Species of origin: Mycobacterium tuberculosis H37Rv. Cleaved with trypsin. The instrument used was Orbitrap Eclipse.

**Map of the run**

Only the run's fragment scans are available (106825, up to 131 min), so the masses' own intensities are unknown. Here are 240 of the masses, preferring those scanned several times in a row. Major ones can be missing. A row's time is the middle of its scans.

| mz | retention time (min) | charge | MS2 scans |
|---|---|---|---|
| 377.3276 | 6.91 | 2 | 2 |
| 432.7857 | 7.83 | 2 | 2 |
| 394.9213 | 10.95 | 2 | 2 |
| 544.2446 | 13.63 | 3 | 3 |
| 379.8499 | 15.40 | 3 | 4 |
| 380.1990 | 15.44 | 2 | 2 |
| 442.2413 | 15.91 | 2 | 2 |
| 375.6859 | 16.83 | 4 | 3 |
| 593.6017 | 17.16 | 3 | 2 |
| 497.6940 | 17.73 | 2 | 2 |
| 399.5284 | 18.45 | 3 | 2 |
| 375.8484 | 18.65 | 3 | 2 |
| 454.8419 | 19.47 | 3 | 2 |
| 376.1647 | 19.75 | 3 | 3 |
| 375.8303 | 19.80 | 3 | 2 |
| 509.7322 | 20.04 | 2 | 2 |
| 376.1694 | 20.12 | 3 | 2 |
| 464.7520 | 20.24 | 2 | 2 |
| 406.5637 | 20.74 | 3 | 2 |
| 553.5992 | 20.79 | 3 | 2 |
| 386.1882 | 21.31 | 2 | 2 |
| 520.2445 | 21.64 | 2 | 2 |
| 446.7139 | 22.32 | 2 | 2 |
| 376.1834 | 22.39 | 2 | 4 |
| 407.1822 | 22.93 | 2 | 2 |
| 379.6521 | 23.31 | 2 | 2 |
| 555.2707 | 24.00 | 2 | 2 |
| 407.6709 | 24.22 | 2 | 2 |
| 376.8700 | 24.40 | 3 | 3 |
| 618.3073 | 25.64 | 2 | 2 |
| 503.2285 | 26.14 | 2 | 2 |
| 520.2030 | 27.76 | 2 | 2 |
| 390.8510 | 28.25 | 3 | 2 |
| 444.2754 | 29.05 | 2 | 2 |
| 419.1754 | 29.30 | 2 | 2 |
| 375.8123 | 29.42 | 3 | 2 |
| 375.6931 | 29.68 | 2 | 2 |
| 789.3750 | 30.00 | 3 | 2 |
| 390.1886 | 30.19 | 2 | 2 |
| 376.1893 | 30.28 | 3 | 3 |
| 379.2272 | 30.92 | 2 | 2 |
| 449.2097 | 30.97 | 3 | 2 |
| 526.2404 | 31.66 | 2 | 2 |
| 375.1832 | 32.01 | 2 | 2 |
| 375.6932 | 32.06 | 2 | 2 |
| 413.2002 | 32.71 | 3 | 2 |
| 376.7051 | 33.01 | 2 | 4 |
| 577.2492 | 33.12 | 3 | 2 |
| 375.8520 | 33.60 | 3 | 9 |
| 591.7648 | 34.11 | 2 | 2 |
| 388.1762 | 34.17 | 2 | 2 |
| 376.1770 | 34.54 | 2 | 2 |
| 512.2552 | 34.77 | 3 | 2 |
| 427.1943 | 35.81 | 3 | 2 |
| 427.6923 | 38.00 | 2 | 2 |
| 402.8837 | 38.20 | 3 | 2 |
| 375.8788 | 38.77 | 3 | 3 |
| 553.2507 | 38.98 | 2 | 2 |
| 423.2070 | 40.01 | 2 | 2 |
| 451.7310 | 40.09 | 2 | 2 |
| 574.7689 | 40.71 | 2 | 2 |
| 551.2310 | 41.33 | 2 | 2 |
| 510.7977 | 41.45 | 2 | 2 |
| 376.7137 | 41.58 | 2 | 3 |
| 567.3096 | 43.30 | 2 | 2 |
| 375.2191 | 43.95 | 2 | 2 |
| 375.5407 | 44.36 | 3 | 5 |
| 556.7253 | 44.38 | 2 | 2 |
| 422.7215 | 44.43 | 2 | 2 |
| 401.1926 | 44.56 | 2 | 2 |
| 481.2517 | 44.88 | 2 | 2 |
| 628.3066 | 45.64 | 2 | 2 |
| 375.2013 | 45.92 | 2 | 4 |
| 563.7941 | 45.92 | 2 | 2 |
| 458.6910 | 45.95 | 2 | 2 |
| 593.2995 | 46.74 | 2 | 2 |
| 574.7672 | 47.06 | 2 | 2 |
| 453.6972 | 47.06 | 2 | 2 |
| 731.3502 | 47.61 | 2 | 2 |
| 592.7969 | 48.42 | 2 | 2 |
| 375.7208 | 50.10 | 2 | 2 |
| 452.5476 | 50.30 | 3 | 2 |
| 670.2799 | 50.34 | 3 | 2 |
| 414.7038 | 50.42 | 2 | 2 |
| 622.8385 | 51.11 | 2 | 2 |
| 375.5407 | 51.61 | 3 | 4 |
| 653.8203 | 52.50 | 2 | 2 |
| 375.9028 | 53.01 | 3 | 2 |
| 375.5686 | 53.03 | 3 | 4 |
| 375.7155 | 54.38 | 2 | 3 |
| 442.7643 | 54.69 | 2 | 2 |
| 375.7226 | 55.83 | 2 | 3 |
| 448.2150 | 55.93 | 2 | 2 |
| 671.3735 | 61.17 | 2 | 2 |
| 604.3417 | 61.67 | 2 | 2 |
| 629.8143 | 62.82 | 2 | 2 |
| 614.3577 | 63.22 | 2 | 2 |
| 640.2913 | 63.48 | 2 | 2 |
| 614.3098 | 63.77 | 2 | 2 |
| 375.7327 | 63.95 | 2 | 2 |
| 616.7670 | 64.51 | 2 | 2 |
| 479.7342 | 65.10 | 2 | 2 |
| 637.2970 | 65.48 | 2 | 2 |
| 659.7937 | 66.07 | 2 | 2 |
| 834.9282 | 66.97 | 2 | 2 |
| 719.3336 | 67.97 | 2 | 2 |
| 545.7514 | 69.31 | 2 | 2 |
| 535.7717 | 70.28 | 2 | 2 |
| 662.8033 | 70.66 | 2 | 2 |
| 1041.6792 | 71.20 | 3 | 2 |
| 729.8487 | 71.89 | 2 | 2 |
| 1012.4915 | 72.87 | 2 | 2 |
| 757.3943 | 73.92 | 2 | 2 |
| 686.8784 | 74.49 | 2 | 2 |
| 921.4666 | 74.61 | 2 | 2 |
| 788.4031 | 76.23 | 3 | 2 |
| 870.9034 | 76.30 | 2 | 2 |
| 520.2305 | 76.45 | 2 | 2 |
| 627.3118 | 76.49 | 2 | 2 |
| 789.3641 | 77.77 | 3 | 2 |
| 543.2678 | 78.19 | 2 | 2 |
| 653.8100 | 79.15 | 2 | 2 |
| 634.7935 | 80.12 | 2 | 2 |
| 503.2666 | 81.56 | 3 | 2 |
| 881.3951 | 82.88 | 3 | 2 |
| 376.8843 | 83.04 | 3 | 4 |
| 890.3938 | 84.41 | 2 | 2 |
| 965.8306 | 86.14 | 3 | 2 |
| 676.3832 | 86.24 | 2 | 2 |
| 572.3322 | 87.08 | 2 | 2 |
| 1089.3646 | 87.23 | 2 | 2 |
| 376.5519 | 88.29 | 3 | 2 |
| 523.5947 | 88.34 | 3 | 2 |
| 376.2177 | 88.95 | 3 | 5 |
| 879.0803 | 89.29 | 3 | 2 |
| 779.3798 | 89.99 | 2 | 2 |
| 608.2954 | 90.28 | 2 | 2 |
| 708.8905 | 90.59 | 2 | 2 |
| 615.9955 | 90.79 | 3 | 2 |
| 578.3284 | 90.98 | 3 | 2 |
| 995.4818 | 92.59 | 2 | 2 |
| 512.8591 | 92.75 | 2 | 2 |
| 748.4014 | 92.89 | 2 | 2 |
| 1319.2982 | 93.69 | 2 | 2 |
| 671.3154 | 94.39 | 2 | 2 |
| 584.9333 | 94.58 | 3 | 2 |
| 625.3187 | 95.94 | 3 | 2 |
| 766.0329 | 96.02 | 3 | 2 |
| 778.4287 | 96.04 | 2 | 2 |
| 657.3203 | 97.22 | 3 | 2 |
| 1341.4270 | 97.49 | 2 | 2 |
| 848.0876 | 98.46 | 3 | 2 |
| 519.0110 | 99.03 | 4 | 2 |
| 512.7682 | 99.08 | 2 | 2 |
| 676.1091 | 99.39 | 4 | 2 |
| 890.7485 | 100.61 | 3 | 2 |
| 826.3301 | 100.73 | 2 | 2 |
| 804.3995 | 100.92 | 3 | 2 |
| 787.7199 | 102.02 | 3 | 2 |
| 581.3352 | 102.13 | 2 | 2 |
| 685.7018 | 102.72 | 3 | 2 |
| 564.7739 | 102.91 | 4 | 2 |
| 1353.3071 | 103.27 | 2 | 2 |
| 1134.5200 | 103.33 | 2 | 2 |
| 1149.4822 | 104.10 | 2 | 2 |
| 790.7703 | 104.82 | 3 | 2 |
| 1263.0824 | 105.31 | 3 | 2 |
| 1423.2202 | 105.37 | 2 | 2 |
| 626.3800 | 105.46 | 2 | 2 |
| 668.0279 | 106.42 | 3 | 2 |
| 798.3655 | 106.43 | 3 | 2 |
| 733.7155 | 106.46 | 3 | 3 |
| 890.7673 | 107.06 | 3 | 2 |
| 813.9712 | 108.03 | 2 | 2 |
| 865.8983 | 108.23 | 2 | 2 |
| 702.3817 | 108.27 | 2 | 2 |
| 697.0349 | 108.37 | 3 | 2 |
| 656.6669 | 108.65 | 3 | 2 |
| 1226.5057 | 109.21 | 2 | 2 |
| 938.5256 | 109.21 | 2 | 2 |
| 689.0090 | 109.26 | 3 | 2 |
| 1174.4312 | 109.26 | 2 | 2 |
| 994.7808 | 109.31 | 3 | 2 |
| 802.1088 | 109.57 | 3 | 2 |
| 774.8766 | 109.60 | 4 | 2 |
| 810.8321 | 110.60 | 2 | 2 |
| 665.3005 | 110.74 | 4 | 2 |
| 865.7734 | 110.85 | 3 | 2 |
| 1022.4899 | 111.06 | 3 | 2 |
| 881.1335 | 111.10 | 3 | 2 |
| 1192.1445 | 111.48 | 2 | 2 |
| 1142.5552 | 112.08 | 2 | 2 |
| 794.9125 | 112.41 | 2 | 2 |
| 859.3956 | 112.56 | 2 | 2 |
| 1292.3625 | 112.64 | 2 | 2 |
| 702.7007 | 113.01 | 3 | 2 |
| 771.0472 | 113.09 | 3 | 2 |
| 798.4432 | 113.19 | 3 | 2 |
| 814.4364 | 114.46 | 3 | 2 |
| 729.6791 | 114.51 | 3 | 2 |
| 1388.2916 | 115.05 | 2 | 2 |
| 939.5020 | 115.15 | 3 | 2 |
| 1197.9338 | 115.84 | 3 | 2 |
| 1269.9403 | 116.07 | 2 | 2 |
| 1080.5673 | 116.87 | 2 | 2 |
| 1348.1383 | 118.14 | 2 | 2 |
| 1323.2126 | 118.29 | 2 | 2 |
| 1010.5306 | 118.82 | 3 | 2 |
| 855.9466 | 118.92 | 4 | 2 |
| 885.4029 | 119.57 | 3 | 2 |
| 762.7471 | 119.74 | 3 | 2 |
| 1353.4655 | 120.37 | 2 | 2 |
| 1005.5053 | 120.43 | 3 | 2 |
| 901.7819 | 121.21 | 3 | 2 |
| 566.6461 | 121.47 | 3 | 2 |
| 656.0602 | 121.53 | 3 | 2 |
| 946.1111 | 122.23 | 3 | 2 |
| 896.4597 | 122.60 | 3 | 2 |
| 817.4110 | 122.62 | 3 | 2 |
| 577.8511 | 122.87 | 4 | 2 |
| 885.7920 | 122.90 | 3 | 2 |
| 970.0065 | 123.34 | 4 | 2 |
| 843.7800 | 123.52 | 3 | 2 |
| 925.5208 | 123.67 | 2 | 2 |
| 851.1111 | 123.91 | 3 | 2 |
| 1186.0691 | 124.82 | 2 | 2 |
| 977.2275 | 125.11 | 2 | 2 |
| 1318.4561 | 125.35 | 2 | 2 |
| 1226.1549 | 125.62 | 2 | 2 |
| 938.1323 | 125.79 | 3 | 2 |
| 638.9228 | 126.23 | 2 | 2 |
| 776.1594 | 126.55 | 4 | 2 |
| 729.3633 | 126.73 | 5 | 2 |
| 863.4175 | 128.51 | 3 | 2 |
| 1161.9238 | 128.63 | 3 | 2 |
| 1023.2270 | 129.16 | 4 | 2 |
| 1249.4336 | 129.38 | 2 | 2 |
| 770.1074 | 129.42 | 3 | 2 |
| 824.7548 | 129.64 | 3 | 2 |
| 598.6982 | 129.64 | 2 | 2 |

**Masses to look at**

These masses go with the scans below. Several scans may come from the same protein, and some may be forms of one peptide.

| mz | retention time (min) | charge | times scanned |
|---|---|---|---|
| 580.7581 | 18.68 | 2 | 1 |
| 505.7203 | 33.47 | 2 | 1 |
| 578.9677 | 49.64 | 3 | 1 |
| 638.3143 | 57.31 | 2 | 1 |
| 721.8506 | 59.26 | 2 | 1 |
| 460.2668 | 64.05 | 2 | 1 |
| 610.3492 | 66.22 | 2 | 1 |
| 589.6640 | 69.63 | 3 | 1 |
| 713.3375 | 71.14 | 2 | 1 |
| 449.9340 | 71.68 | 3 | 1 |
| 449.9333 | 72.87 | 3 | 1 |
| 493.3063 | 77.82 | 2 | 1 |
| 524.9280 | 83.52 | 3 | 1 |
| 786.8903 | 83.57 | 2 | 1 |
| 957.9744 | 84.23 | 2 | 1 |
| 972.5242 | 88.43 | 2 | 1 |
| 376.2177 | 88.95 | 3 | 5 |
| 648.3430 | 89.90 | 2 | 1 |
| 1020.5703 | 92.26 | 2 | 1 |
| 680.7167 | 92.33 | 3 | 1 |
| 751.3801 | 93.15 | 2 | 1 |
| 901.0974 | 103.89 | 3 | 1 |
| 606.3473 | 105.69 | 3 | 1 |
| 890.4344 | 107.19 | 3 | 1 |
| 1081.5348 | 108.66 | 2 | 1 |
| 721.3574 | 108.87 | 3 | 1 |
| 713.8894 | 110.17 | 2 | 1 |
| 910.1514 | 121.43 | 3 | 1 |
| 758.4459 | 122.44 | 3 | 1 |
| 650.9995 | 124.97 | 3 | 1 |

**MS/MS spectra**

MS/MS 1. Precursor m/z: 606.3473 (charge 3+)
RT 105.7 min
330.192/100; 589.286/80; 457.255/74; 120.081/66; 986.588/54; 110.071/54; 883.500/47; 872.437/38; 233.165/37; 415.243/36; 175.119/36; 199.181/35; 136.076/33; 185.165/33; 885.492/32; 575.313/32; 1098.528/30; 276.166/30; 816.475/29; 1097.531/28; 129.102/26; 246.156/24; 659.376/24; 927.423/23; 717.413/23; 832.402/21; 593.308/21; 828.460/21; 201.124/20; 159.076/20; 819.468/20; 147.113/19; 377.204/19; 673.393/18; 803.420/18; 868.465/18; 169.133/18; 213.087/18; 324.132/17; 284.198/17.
Fragment ions: 175.12 [y1]; 276.17 [y2]; 575.31 [y5]; 828.46 [y8]; 885.49 [y9]; 819.47 [b8]; 868.47 [y9-NH3]; 199.18 [a2]; 284.20 [int VLA]; 110.07 [imm(H)]
Proposed sequence: ILAHAIEAIGPGVLADTR - probable, 90%
From: Possible N-acyl-L-amino acid amidohydrolase AmiA1 (N-acyl-L-amino acid aminohydrolase) (amiA1, L7N663)

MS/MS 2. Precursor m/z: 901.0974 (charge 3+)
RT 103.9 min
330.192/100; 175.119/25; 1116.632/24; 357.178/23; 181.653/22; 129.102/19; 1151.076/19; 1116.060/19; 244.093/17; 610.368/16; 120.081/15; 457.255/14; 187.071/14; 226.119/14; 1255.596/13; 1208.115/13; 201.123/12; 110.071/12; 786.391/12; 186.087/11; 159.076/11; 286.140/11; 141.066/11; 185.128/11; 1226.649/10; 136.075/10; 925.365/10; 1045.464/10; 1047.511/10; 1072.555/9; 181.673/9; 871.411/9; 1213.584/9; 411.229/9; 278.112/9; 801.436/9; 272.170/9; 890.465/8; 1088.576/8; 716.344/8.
Fragment ions: 1045.46 [y8]; 1255.60 [y10]; 871.41 [y15(2+)]; 244.09 [b2]; 357.18 [b3]; 1047.51 [b10]; 129.10 [y1-H2O]; 201.12 [y2-NH3]; 786.39 [b7-H2O]; 286.14 [int GDL]; 110.07 [imm(H)]; 136.08 [imm(Y)]
Proposed sequence: QDLVNYAGVSGDLNPIHW(+31.99)DDEIAK - outside chance, 35% or other - favoured, 65%
From: (3R)-hydroxyacyl-ACP dehydratase subunit HadB (hadB, I6WYY7), if the peptide is right

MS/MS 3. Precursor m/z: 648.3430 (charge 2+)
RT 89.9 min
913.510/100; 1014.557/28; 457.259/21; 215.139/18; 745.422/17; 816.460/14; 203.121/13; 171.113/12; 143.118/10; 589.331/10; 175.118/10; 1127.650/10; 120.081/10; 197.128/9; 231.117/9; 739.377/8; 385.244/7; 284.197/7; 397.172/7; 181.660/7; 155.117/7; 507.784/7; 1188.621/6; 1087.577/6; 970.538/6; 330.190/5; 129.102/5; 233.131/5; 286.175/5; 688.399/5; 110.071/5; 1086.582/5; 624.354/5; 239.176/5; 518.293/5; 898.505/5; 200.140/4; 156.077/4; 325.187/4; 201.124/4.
Fragment ions: 156.08 [y1]; 739.38 [y7]; 231.12 [b2]; 330.19 [b3]; 203.12 [a2]; 110.07 [imm(H)]
Proposed sequence: VMVNIIEQAAAH - probable, 90%
From: Possible N-acyl-L-amino acid amidohydrolase AmiA1 (N-acyl-L-amino acid aminohydrolase) (amiA1, L7N663)

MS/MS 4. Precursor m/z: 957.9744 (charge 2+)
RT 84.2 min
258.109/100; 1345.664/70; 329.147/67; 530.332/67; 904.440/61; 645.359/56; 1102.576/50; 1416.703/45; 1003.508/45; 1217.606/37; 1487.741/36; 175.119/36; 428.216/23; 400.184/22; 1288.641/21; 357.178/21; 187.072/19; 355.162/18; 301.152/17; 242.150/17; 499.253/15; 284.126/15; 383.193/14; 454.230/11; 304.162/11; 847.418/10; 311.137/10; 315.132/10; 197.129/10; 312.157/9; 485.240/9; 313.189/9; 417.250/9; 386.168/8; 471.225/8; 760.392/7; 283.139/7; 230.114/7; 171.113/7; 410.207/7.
Fragment ions: 175.12 [y1]; 304.16 [y2]; 417.25 [y3]; 530.33 [y4]; 645.36 [y5]; 760.39 [y6]; 847.42 [y7]; 904.44 [y8]; 1003.51 [y9]; 1102.58 [y10]; 1217.61 [y11]; 1288.64 [y12]; 1345.66 [y13]; 1416.70 [y14]; 1487.74 [y15]; 187.07 [b2]; 258.11 [b3]; 329.15 [b4]; 428.22 [b5]; 499.25 [b6]; 311.14 [b4-H2O]; 410.21 [b5-H2O]; 230.11 [a3]; 301.15 [a4]; 171.11 [int AV]; 242.15 [int AAV]; 313.19 [int AAVA]; 315.13 [int AGAD]; 357.18 [int DAAV]
Proposed sequence: ADAAVAAGADVVGSDDLIER - secure, 99%
From: Large ribosomal subunit protein uL1 (rplA, P9WHC7)

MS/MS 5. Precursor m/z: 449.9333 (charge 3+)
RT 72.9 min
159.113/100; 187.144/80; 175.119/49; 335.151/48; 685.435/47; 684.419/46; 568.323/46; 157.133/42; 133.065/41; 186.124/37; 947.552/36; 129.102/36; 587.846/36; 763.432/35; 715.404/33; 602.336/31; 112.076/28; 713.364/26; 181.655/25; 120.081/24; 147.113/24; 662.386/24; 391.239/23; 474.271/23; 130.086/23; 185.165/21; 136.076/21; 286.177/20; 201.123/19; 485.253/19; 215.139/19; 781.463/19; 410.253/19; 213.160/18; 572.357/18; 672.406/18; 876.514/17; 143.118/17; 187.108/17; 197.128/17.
Fragment ions: 147.11 [y1]; 662.39 [y7]; 763.43 [y8]; 876.51 [y9]; 947.55 [y10]; 187.11 [b2]; 129.10 [y1-H2O]; 130.09 [y1-NH3]; 159.11 [a2]; 286.18 [int TIA]
Proposed sequence: SVTIALTATTGGKK - probable, 90%
From: (3R)-hydroxyacyl-ACP dehydratase subunit HadB (hadB, I6WYY7)
Probable co-eluting peptide: GRPVTGPGNRPLK, charge 3, m/z 450.27; its peaks: 410.25 [b4]; 568.32 [b6]; 684.42 [y6]; 781.46 [y7]

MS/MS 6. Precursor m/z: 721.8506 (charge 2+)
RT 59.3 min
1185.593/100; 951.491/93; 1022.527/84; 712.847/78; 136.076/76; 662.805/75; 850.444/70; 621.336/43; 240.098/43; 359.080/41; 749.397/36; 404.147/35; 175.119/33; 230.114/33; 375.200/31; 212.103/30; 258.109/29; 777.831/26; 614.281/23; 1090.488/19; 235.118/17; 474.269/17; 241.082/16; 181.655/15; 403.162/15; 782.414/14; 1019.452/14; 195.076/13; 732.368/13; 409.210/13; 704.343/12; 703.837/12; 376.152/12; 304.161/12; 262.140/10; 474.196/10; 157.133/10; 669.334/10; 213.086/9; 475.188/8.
Fragment ions: 175.12 [y1]; 304.16 [y2]; 375.20 [y3]; 474.27 [y4]; 621.34 [y5]; 749.40 [y6]; 850.44 [y7]; 951.49 [y8]; 1022.53 [y9]; 1185.59 [y10]; 258.11 [b2]; 732.37 [y6-NH3]; 240.10 [b2-H2O]; 241.08 [b2-NH3]; 403.16 [b3-H2O]; 404.15 [b3-NH3]; 474.20 [b4-H2O]; 475.19 [b4-NH3]; 230.11 [a2]; 712.85 [precursor-H2O(2+)]; 136.08 [imm(Y)]
Proposed sequence: QEYATTQFVAER - secure, 99%
From: Possible N-acyl-L-amino acid amidohydrolase AmiA1 (N-acyl-L-amino acid aminohydrolase) (amiA1, L7N663)

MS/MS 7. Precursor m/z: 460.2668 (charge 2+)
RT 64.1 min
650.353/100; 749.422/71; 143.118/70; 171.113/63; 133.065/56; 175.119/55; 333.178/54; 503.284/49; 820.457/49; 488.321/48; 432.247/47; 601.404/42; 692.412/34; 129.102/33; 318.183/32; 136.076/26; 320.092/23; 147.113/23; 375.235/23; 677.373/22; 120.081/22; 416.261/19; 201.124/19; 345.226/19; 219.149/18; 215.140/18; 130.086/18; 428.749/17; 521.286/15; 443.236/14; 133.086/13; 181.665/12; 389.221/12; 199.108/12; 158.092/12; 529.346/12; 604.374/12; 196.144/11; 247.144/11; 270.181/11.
Fragment ions: 147.11 [y1]; 333.18 [y3]; 432.25 [y4]; 503.28 [y5]; 650.35 [y6]; 749.42 [y7]; 820.46 [y8]; 171.11 [b2]; 270.18 [b3]; 129.10 [y1-H2O]; 130.09 [y1-NH3]; 143.12 [a2]; 219.15 [int VF-CO]; 247.14 [int VF]; 318.18 [int AVF]; 389.22 [int AVFA]; 120.08 [imm(F)]
Proposed sequence: VAVFAVGEK - secure, 99%
From: Large ribosomal subunit protein uL1 (rplA, P9WHC7)
Probable co-eluting peptide: DGM(+15.99)IISLR, charge 2, m/z 460.75; its peaks: 175.12 [y1]; 320.09 [b3]; 375.24 [y3]; 488.32 [y4]; 601.40 [y5]

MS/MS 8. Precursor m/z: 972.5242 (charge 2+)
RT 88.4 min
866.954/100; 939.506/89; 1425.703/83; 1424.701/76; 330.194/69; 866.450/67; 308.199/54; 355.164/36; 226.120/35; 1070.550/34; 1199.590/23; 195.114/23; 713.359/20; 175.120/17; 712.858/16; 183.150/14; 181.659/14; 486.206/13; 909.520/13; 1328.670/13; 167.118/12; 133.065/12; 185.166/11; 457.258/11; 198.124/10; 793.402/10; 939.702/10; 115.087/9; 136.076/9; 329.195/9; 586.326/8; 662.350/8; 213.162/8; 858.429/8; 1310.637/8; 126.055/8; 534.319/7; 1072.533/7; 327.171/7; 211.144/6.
Fragment ions: 175.12 [y1]; 329.20 [y3]; 939.51 [y9]; 1070.55 [y10]; 1199.59 [y11]; 1424.70 [y13]; 712.86 [y13(2+)]; 866.45 [y16(2+)]; 213.16 [b2]; 185.17 [a2]; 308.20 [int LPP]; 355.16 [int PQE]; 486.21 [int PQEM]; 662.35 [int PPLPQE]; 713.36 [y13(2+) 13C]; 866.95 [y16(2+) 13C]; 1425.70 [y13 13C]
Proposed sequence: VLPPLPQEMPQQTGVGPR - probable, 90%
From: Secreted protein (A4S10_00406, A0A045J2K4)

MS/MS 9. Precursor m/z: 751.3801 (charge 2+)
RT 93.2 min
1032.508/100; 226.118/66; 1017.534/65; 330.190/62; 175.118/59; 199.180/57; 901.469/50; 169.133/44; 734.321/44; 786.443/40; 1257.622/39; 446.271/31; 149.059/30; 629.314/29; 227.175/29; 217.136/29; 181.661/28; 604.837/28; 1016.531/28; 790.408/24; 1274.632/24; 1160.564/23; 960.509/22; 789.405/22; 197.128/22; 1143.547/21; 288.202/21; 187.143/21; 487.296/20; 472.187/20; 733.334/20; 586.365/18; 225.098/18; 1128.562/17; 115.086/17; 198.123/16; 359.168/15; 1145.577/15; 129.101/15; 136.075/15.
Fragment ions: 175.12 [y1]; 487.30 [y5]; 586.37 [y6]; 786.44 [y8]; 901.47 [y9]; 1032.51 [y10]; 1160.56 [y11]; 1257.62 [y12]; 629.31 [y12(2+)]; 1143.55 [y11-NH3]; 217.14 [a2]; 472.19 [int PQMD]
Proposed sequence: LMPQMDAEVAALGR - secure, 99%
From: Probable oxidoreductase (Rv2129c, O33263)

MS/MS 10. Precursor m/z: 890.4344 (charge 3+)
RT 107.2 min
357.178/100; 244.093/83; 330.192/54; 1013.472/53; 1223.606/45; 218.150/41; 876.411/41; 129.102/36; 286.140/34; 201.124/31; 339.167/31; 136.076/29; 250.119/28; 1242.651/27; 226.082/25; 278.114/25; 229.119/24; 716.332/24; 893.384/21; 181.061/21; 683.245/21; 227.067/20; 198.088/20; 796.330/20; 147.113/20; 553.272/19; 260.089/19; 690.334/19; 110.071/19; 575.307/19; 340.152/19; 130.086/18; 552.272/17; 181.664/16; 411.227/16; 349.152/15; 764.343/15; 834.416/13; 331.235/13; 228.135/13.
Fragment ions: 147.11 [y1]; 218.15 [y2]; 331.24 [y3]; 575.31 [y5]; 690.33 [y6]; 876.41 [y7]; 1013.47 [y8]; 1223.61 [y10]; 244.09 [b2]; 357.18 [b3]; 129.10 [y1-H2O]; 130.09 [y1-NH3]; 201.12 [y2-NH3]; 226.08 [b2-H2O]; 227.07 [b2-NH3]; 339.17 [b3-H2O]; 340.15 [b3-NH3]; 552.27 [b5-H2O]; 553.27 [b5-NH3]; 716.33 [b6-NH3]; 228.14 [int LN]; 229.12 [int DL]; 250.12 [int NY-CO]; 260.09 [int SGD]; 278.11 [int NY]; 286.14 [int GDL]; 349.15 [int NYA]; 764.34 [int PIHWDD]; 110.07 [imm(H)]; 136.08 [imm(Y)]
Proposed sequence: QDLVNYAGVSGDLNPIHWDDEIAK - probable, 90%
From: (3R)-hydroxyacyl-ACP dehydratase subunit HadB (hadB, I6WYY7)

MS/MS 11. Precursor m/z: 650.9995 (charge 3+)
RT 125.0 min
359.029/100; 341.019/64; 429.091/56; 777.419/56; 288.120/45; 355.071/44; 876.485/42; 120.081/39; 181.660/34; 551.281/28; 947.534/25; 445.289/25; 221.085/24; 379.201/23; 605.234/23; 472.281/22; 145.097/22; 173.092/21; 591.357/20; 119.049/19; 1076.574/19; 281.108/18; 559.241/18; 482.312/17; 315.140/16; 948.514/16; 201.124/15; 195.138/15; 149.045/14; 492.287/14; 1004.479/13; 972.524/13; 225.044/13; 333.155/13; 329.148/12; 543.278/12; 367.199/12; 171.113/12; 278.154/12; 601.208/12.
Fragment ions: 278.15 [y2]; 379.20 [y3]; 492.29 [y4]; 591.36 [y5]; 777.42 [y7]; 876.49 [y8]; 947.53 [y9]; 1076.57 [y10]; 173.09 [b2]; 288.12 [b3]; 543.28 [b6]; 1004.48 [b10]; 145.10 [a2]; 329.15 [int QEA]; 333.16 [int GFQ]; 120.08 [imm(F)]
Proposed sequence: TADIAAGFQEAVADVLTMK - secure, 99%
From: tRNA N6-adenosine threonylcarbamoyltransferase (tsaD, P9WHT7)

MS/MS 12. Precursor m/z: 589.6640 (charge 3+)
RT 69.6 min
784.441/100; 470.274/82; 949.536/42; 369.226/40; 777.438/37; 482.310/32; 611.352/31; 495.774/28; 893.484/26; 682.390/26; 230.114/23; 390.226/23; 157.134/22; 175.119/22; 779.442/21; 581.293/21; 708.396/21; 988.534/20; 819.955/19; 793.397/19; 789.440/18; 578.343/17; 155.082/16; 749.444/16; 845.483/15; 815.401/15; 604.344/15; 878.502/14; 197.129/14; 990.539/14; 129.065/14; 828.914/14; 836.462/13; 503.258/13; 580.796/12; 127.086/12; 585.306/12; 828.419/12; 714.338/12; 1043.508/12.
Fragment ions: 175.12 [y1]; 369.23 [y3]; 482.31 [y4]; 611.35 [y5]; 682.39 [y6]; 779.44 [y7]; 390.23 [y7(2+)]; 836.46 [y8]; 893.48 [y9]; 990.54 [y10]; 495.77 [y10(2+)]; 784.44 [y16(2+)]; 819.96 [y17(2+)]; 129.07 [b2]; 777.44 [b9]; 988.53 [b12]; 749.44 [a9]; 127.09 [int PG-CO]; 155.08 [int PG]; 197.13 [int PV]; 578.34 [int PGRPVA]
Proposed sequence: GAAPGRPVAPGGPAELPPR - probable, 90%
From: Secreted protein (A4S10_00406, A0A045J2K4)

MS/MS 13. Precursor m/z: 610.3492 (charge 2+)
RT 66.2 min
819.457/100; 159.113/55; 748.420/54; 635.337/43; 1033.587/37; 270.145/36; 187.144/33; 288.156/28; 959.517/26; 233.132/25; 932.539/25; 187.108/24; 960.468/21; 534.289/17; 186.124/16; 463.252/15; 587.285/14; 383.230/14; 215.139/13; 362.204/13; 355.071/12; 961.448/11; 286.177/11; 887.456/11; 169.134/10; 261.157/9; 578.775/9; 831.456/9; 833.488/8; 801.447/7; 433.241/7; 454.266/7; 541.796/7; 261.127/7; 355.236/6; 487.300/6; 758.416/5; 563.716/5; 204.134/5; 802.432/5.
Relative to scan 5, the neutral mass is about 128.09 Da lighter. Shared peaks include scan 5's b2. Shifted by that mass: that scan's y7 to 534.29 (y6 here), y8 to 635.34 (y7 here), y9 to 748.42 (y8 here), y10 to 819.46 (y9 here).
Fragment ions: 204.13 [y2]; 261.16 [y3]; 362.20 [y4]; 463.25 [y5]; 534.29 [y6]; 635.34 [y7]; 748.42 [y8]; 819.46 [y9]; 932.54 [y10]; 1033.59 [y11]; 187.11 [b2]; 288.16 [b3]; 186.12 [y2-H2O]; 801.45 [y9-H2O]; 802.43 [y9-NH3]; 270.15 [b3-H2O]; 383.23 [b4-H2O]; 454.27 [b5-H2O]; 159.11 [a2]; 187.14 [int TI-CO]; 215.14 [int TI]; 286.18 [int TIA]
Proposed sequence: SVTIALTATTGGK - secure, 99%
From: (3R)-hydroxyacyl-ACP dehydratase subunit HadB (hadB, I6WYY7)

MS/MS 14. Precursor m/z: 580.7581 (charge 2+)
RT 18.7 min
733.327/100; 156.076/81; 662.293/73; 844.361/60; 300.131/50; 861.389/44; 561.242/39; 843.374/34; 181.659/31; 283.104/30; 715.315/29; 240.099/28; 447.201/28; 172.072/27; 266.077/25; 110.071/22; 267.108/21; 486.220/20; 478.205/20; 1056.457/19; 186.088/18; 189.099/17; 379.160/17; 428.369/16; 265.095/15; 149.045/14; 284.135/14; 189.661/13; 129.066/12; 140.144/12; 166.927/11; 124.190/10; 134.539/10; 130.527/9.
Fragment ions: 156.08 [y1]; 284.14 [y2]; 447.20 [y3]; 561.24 [y4]; 662.29 [y5]; 733.33 [y6]; 861.39 [y7]; 172.07 [b2]; 300.13 [b3]; 267.11 [y2-NH3]; 715.32 [y6-H2O]; 843.37 [y7-H2O]; 844.36 [y7-NH3]; 486.22 [y8-H2O(2+)]; 283.10 [b3-NH3]; 186.09 [int GQ]; 379.16 [int TNY]; 110.07 [imm(H)]
Proposed sequence: NGQQATNYQH - secure, 99%
From: Secreted protein (A4S10_00406, A0A045J2K4)

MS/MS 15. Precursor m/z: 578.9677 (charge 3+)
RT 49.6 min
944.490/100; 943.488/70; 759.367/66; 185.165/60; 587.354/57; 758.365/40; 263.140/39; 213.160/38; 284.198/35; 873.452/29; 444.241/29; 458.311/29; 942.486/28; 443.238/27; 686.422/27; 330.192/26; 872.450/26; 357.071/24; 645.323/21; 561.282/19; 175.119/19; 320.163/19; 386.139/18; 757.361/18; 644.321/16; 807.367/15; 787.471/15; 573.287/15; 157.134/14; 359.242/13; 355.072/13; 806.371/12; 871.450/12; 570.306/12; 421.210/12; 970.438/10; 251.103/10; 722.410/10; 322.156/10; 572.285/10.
Fragment ions: 175.12 [y1]; 359.24 [y3]; 458.31 [y4]; 587.35 [y5]; 686.42 [y6]; 787.47 [y7]
Proposed sequence: ETSSTKQDATVEVAIR - probable, 90%
From: Large ribosomal subunit protein uL1 (rplA, P9WHC7)

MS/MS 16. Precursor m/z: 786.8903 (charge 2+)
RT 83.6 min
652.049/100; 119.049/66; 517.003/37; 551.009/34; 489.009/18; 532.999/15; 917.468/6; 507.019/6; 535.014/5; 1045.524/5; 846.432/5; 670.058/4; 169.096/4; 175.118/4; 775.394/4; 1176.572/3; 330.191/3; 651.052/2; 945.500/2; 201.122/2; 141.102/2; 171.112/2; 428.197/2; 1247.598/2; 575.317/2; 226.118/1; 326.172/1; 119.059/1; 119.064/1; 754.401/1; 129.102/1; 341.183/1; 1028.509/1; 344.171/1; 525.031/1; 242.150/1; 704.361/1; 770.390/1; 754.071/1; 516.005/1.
Fragment ions: 175.12 [y1]; 575.32 [y5]; 704.36 [y6]; 775.39 [y7]; 846.43 [y8]; 917.47 [y9]; 1045.52 [y10]; 1176.57 [y11]; 1247.60 [y12]; 326.17 [b3]; 1028.51 [y10-NH3]; 201.12 [a2]
Proposed sequence: DLPAMQAAAETAVER - probable, 90%
From: Probable oxidoreductase (Rv2129c, O33263)

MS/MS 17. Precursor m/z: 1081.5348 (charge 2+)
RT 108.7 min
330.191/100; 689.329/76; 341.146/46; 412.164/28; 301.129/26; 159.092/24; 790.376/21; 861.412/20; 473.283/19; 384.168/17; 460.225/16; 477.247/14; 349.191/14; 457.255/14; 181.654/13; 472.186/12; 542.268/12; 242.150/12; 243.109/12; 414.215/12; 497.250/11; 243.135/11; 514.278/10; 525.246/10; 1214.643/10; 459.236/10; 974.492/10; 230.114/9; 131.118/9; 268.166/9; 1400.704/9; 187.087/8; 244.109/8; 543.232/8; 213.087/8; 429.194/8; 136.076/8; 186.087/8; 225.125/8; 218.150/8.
Fragment ions: 218.15 [y2]; 349.19 [y3]; 477.25 [y4]; 689.33 [y6]; 790.38 [y7]; 861.41 [y8]; 974.49 [y9]; 242.15 [b2]; 542.27 [b5]; 459.24 [y4-H2O]; 460.23 [y4-NH3]; 225.13 [b2-NH3]; 525.25 [b5-NH3]; 514.28 [a5]; 243.11 [int QGG]; 301.13 [int GGW]; 341.15 [int PDQ]; 414.22 [int GGWL]; 472.19 [int PDQM]; 159.09 [imm(W)]
Proposed sequence: IQGGWLEFDAAIATPDQMAK - probable, 90%
From: Large ribosomal subunit protein uL1 (rplA, P9WHC7)

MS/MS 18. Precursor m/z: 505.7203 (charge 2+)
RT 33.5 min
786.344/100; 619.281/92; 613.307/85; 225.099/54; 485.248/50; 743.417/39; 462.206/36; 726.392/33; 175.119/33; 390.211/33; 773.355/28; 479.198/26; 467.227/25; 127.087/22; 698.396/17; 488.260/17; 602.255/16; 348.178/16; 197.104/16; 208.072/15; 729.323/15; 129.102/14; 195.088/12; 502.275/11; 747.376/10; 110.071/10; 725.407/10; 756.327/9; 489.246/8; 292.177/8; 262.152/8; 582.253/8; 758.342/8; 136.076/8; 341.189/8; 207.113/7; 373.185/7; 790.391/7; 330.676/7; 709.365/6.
Fragment ions: 175.12 [y1]; 467.23 [y3]; 582.25 [y4]; 729.32 [y5]; 786.34 [y6]; 462.21 [y7(2+)]; 225.10 [b2]; 197.10 [a2]; 110.07 [imm(H)]; 136.08 [imm(Y)]
Proposed sequence: SHGFDYER - secure, 99%
From: Secreted protein (A4S10_00406, A0A045J2K4)

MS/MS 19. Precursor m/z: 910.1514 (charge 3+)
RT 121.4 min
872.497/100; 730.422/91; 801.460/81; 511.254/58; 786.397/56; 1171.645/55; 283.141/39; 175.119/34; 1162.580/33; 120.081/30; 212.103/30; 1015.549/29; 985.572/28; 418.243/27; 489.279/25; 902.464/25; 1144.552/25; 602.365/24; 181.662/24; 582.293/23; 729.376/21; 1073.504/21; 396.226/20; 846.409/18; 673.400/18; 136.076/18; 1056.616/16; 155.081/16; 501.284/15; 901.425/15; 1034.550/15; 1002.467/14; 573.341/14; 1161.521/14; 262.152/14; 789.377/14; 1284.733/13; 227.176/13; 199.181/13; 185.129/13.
Fragment ions: 175.12 [y1]; 262.15 [y2]; 418.24 [y4]; 489.28 [y5]; 602.37 [y6]; 673.40 [y7]; 730.42 [y8]; 801.46 [y9]; 872.50 [y10]; 985.57 [y11]; 1056.62 [y12]; 1171.65 [y13]; 1284.73 [y14]; 227.18 [b2]; 573.34 [b5]; 902.46 [b8]; 1015.55 [b9]; 1162.58 [b10]; 199.18 [a2]; 155.08 [int PG]; 185.13 [int AI]; 212.10 [int PGG]; 283.14 [int PGGA]; 396.23 [int PGGAI]; 511.25 [int PGGAID]; 120.08 [imm(F)]
Proposed sequence: LIFQAAEELM(+15.99)PGGAIDAIAAGALAGVSR - secure, 99%
From: Possible N-acyl-L-amino acid amidohydrolase AmiA1 (N-acyl-L-amino acid aminohydrolase) (amiA1, L7N663)
Probable co-eluting peptide: NMITGAAQMDGAILVVAATDGPMPQTR, charge 3, m/z 910.45; its peaks: 729.38 [y6]; 786.40 [y7]; 901.43 [y8]; 1002.47 [y9]; 1073.50 [y10]; 1144.55 [y11]

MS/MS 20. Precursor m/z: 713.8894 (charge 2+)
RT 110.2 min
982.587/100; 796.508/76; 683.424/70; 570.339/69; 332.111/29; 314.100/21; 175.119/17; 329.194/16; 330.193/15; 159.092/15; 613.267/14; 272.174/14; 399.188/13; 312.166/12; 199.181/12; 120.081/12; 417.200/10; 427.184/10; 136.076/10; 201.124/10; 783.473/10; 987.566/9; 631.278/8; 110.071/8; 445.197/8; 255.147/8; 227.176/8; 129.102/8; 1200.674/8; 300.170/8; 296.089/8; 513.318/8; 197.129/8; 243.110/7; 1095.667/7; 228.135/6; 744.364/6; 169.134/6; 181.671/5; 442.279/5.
Fragment ions: 175.12 [y1]; 272.17 [y2]; 329.19 [y3]; 442.28 [y4]; 513.32 [y5]; 570.34 [y6]; 683.42 [y7]; 796.51 [y8]; 982.59 [y9]; 1095.67 [y10]; 332.11 [b3]; 445.20 [b4]; 631.28 [b5]; 744.36 [b6]; 255.15 [y2-NH3]; 312.17 [y3-NH3]; 314.10 [b3-H2O]; 427.18 [b4-H2O]; 613.27 [b5-H2O]; 417.20 [a4]; 199.18 [int LL-CO]; 227.18 [int LL]; 300.17 [int IW]; 159.09 [imm(W)]
Proposed sequence: ESDIWLLGAIGPR - secure, 99%
From: Secreted protein (A4S10_00406, A0A045J2K4)

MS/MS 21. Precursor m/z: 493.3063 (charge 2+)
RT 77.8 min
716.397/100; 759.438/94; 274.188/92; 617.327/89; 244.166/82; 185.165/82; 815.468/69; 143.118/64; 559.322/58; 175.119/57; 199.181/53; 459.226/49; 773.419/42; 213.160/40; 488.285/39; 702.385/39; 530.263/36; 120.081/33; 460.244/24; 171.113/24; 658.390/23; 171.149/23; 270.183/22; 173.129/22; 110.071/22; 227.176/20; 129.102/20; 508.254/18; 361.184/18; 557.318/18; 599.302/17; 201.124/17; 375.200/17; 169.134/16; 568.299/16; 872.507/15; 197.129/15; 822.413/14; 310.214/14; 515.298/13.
Fragment ions: 175.12 [y1]; 274.19 [y2]; 559.32 [y5]; 658.39 [y6]; 759.44 [y7]; 227.18 [b2]; 310.21 [b3-H2O]; 199.18 [a2]; 270.18 [int VVA]
Proposed sequence: LLTVVADVR - secure, 99%
From: Probable oxidoreductase (Rv2129c, O33263)

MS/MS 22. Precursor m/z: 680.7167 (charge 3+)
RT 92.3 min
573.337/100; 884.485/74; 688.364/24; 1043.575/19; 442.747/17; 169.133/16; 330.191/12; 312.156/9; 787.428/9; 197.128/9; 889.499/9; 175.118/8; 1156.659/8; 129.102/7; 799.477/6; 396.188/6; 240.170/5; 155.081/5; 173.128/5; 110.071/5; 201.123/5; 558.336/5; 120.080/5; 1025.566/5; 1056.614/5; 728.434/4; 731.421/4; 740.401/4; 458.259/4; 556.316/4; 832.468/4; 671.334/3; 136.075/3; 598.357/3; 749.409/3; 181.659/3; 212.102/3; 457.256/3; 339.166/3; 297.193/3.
Fragment ions: 175.12 [y1]; 573.34 [y5]; 688.36 [y6]; 787.43 [y7]; 884.49 [y8]; 442.75 [y8(2+)]; 889.50 [b9]; 1043.58 [b11]; 1156.66 [b12]; 556.32 [y5-NH3]; 671.33 [y6-NH3]; 1025.57 [b11-H2O]; 155.08 [int GP]; 169.13 [int PV-CO]; 173.13 [int TV-CO]; 197.13 [int PV]; 201.12 [int TV]; 212.10 [int GPG]; 312.16 [int PVD]
Proposed sequence: KITVSTTTGPGIPVDPSITR - probable, 90%
From: Large ribosomal subunit protein uL1 (rplA, P9WHC7)

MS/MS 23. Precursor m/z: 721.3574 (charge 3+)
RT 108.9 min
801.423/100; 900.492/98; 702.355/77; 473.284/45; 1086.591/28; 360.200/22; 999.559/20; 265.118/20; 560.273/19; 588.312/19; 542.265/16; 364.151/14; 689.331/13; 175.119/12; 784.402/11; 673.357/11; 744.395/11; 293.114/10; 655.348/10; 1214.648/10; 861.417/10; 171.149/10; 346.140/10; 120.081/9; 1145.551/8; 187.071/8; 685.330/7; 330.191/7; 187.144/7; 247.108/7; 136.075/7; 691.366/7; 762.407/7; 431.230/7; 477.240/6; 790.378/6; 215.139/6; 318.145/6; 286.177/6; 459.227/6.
The same neutral mass as scan 17, in a different charge state and at about the same time. Shared peaks include scan 17's b5, y6, y7 and y8.
Fragment ions: 689.33 [y6]; 790.38 [y7]; 861.42 [y8]; 542.27 [b5]; 655.35 [b6]; 784.40 [b7]; 120.08 [imm(F)]
Proposed sequence: IQGGWLEFDAAIATPDQMAK - probable, 90%
From: Large ribosomal subunit protein uL1 (rplA, P9WHC7)
Probable co-eluting peptide: EYALTLAGEGASVVVNDLGGAR, charge 3, m/z 721.37; its peaks: 175.12 [y1]; 293.11 [b2]; 360.20 [y4]; 364.15 [b3]; 473.28 [y5]; 588.31 [y6]; 691.37 [b6]; 702.36 [y7]; 762.41 [b7]; 801.42 [y8]; 900.49 [y9]; 999.56 [y10]; 1086.59 [y11]; 1214.65 [y13]

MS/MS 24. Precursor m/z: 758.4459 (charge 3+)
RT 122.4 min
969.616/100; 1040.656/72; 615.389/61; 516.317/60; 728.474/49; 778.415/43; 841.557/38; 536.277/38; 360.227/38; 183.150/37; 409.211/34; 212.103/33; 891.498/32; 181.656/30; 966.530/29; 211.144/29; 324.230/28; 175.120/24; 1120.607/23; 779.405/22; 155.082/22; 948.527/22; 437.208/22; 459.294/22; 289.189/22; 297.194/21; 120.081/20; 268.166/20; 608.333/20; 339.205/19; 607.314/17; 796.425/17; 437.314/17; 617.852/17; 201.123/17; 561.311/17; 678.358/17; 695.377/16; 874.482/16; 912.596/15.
Fragment ions: 289.19 [y3]; 360.23 [y4]; 459.29 [y5]; 516.32 [y6]; 615.39 [y7]; 728.47 [y8]; 841.56 [y9]; 912.60 [y10]; 969.62 [y11]; 1040.66 [y12]; 695.38 [b7]; 796.43 [b8]; 966.53 [b10]; 1120.61 [b12]; 201.12 [y2-NH3]; 437.21 [b4-NH3]; 536.28 [b5-NH3]; 607.31 [b6-NH3]; 778.42 [b8-H2O]; 779.41 [b8-NH3]; 891.50 [b9-H2O]; 948.53 [b10-H2O]; 155.08 [int GP]; 212.10 [int GPG]; 268.17 [int IGP]; 339.21 [int PGLA]
Proposed sequence: QPDIVAATIGPGLAGALLVGVAAAK - secure, 99%
From: tRNA N6-adenosine threonylcarbamoyltransferase (tsaD, P9WHT7)

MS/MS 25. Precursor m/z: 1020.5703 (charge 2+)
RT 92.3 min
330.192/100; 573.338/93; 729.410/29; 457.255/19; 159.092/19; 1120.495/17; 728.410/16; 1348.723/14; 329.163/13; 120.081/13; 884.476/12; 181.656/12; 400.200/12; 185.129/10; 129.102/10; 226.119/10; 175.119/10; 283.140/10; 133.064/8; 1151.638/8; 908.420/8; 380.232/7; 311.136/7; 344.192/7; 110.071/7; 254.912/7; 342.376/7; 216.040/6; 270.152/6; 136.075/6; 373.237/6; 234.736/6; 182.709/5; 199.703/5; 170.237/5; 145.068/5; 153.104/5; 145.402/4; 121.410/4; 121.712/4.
The same neutral mass as scan 22, at another charge and at about the same time. Shared peaks include that scan's y1, y5 and y8.
Fragment ions: 175.12 [y1]; 573.34 [y5]; 884.48 [y8]; 1151.64 [y11]
Proposed sequence: KITVSTTTGPGIPVDPSITR - uncertain, 60% or other - uncertain, 40%
From: Large ribosomal subunit protein uL1 (rplA, P9WHC7), if the peptide is right

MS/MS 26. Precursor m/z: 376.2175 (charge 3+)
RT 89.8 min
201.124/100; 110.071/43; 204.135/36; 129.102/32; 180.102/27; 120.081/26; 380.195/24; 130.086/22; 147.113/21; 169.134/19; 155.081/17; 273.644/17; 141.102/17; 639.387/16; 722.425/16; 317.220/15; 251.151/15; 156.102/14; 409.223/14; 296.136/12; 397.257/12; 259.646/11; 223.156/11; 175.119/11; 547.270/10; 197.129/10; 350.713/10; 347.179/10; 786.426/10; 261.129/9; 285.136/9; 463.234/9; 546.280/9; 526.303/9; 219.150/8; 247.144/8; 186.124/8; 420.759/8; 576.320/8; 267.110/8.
Fragment ions: 147.11 [y1]; 204.14 [y2]; 317.22 [y3]; 350.71 [y6(2+)]; 129.10 [y1-H2O]; 130.09 [y1-NH3]; 186.12 [y2-H2O]; 296.14 [b3-H2O]; 409.22 [b4-H2O]; 546.28 [b5-H2O]; 547.27 [b5-NH3]; 273.64 [b5-H2O(2+)]; 347.18 [b6-H2O(2+)]; 110.07 [imm(H)]; 120.08 [imm(F)]
Proposed sequence: QANLHFVIGK - probable, 90%
From: Large ribosomal subunit protein uL1 (rplA, P9WHC7)

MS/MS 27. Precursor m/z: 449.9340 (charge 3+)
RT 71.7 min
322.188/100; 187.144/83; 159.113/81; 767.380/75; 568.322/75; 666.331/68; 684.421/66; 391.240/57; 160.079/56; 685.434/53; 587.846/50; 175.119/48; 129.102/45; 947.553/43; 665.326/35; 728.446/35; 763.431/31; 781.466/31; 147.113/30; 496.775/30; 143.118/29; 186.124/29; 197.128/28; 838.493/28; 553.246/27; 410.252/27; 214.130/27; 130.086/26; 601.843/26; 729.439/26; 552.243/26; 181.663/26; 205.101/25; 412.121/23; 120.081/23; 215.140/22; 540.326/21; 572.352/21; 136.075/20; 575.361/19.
Fragment ions: 147.11 [y1]; 568.32 [y9(2+)]; 410.25 [b7(2+)]; 129.10 [y1-H2O]; 130.09 [y1-NH3]; 781.47 [y6-NH3]; 391.24 [y6-NH3(2+)]
Proposed sequence: VIHEALREPRK - favoured, 80% or other - outside chance, 20%

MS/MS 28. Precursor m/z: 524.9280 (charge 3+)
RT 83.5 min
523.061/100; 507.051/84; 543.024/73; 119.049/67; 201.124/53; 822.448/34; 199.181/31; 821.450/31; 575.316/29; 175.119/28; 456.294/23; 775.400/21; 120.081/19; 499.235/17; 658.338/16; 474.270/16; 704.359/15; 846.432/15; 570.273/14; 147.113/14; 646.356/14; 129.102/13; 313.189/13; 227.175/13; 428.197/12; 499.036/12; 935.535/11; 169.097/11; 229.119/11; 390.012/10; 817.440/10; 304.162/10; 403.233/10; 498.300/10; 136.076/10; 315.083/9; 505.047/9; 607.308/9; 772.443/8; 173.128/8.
Same neutral mass as scan 16, in a different charge state and at about the same time. Recurring here: scan 16's y1, y5, y6, y7 and y8.
Fragment ions: 175.12 [y1]; 304.16 [y2]; 403.23 [y3]; 474.27 [y4]; 575.32 [y5]; 704.36 [y6]; 775.40 [y7]; 846.43 [y8]; 229.12 [b2]; 201.12 [a2]; 428.20 [int PAMQ]; 499.24 [int PAMQA]; 570.27 [int PAMQAA]
Proposed sequence: DLPAMQAAAETAVER - secure, 99%
From: Probable oxidoreductase (Rv2129c, O33263)

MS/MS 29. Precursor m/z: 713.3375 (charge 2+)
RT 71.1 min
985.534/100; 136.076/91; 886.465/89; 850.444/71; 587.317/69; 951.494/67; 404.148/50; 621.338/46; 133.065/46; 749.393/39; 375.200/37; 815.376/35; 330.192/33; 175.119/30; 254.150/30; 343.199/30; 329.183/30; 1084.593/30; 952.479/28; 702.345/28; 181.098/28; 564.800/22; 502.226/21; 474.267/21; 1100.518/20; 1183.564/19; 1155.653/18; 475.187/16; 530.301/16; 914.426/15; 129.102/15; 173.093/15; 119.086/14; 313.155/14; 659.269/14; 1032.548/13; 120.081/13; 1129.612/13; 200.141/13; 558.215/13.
Compared with scan 6, this peptide measures about 17.03 Da lighter. Recurring here: that scan's y1, y3, y4, y5, y6, y7 and y8.
Fragment ions: 175.12 [y1]; 375.20 [y3]; 474.27 [y4]; 621.34 [y5]; 749.39 [y6]; 850.44 [y7]; 951.49 [y8]; 404.15 [b3]; 475.19 [b4]; 558.22 [b5-H2O]; 659.27 [b6-H2O]; 120.08 [imm(F)]; 136.08 [imm(Y)]
Proposed sequence: (-17.03)-QEYATTQFVAER - secure, 99%
From: Possible N-acyl-L-amino acid amidohydrolase AmiA1 (N-acyl-L-amino acid aminohydrolase) (amiA1, L7N663)
Probable co-eluting peptide: LSAAVVAIDGPAGTGK, charge 2, m/z 713.90; its peaks: 343.20 [b4]; 587.32 [y7]; 702.35 [y8]; 886.47 [y10]; 985.53 [y11]

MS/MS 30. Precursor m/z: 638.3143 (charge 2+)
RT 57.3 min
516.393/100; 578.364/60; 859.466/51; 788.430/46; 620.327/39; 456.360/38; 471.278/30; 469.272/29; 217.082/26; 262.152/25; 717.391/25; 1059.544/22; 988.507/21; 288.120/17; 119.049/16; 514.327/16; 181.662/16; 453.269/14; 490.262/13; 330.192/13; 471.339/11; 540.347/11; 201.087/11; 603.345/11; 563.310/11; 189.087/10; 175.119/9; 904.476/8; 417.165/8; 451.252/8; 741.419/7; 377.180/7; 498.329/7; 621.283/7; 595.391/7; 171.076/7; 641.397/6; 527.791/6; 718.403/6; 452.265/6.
Fragment ions: 175.12 [y1]; 262.15 [y2]; 377.18 [y3]; 490.26 [y4]; 603.35 [y5]; 717.39 [y6]; 788.43 [y7]; 859.47 [y8]; 988.51 [y9]; 1059.54 [y10]; 217.08 [b2]; 288.12 [b3]; 417.17 [b4]; 189.09 [a2]
Proposed sequence: TDAEAANLIDSR - secure, 99%
From: Isocitrate lyase 2 (icl2, Q8VJU4) (or a close relative)

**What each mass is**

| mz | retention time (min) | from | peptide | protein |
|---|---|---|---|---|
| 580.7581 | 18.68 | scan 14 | NGQQATNYQH | Secreted protein (A0A045J2K4) |
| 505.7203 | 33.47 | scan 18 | SHGFDYER | Secreted protein (A0A045J2K4) |
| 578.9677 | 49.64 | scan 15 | ETSSTKQDATVEVAIR | rplA |
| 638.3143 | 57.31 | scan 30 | TDAEAANLIDSR | icl2 (or a close relative) |
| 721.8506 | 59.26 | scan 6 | QEYATTQFVAER | amiA1 |
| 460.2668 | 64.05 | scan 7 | VAVFAVGEK | rplA |
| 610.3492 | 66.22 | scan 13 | SVTIALTATTGGK | hadB |
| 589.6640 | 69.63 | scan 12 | GAAPGRPVAPGGPAELPPR | Secreted protein (A0A045J2K4) |
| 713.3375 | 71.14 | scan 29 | (-17.03)-QEYATTQFVAER | amiA1 |
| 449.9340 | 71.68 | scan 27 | VIHEALREPRK (uncertain) | - |
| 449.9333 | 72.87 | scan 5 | SVTIALTATTGGKK | hadB |
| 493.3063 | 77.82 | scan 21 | LLTVVADVR | Probable oxidoreductase (O33263) |
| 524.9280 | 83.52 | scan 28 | DLPAMQAAAETAVER | Probable oxidoreductase (O33263) |
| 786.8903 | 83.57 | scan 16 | DLPAMQAAAETAVER | Probable oxidoreductase (O33263) |
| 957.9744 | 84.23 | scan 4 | ADAAVAAGADVVGSDDLIER | rplA |
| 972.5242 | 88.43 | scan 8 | VLPPLPQEMPQQTGVGPR | Secreted protein (A0A045J2K4) |
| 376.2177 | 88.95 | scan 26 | QANLHFVIGK | rplA |
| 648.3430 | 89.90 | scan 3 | VMVNIIEQAAAH | amiA1 |
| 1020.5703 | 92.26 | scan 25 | KITVSTTTGPGIPVDPSITR (uncertain) | rplA, if the peptide is right |
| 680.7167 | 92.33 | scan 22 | KITVSTTTGPGIPVDPSITR | rplA |
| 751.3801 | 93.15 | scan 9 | LMPQMDAEVAALGR | Probable oxidoreductase (O33263) |
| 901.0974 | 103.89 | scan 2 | QDLVNYAGVSGDLNPIHW(+31.99)DDEIAK (only a guess) | hadB, if the peptide is right |
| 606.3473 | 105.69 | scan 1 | ILAHAIEAIGPGVLADTR | amiA1 |
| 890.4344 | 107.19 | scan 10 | QDLVNYAGVSGDLNPIHWDDEIAK | hadB |
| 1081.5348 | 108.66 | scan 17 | IQGGWLEFDAAIATPDQMAK | rplA |
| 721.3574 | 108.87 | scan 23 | IQGGWLEFDAAIATPDQMAK | rplA |
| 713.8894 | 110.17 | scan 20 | ESDIWLLGAIGPR | Secreted protein (A0A045J2K4) |
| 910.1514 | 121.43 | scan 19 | LIFQAAEELM(+15.99)PGGAIDAIAAGALAGVSR | amiA1 |
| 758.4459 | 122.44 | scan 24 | QPDIVAATIGPGLAGALLVGVAAAK | tsaD |
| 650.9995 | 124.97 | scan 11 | TADIAAGFQEAVADVLTMK | tsaD |

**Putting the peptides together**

- Scans 1, 3, 6, 19 and 29: 4 peptides of Possible N-acyl-L-amino acid amidohydrolase AmiA1 (N-acyl-L-amino acid aminohydrolase) (amiA1, L7N663). These scans cover residues 34-45, 132-159, 309-326 and 378-389 of its 389 residues.
- Scans 4, 7, 15, 17, 22, 23 and 26: 6 peptides of Large ribosomal subunit protein uL1 (rplA, P9WHC7). These scans cover residues 32-47, 75-123, 168-177 and 211-230 of its 235 residues. Scan 25 may belong here too.
- Scans 5, 10 and 13: 3 peptides of (3R)-hydroxyacyl-ACP dehydratase subunit HadB (hadB, I6WYY7). These scans cover residues 25-48 and 117-130 of its 142 residues. Scan 2 may belong here too.
- Scans 8, 12, 14, 18 and 20: 5 peptides of Secreted protein (A4S10_00406, A0A045J2K4). These scans cover residues 40-47, 118-130, 198-234 and 275-284 of its 284 residues.
- Scans 9, 16, 21 and 28: 3 peptides of Probable oxidoreductase (Rv2129c, O33263). These scans cover residues 56-79 and 268-281 of its 293 residues.
- Scans 11 and 24: 2 peptides of tRNA N6-adenosine threonylcarbamoyltransferase (tsaD, P9WHT7). These scans cover residues 75-99 and 238-256 of its 344 residues.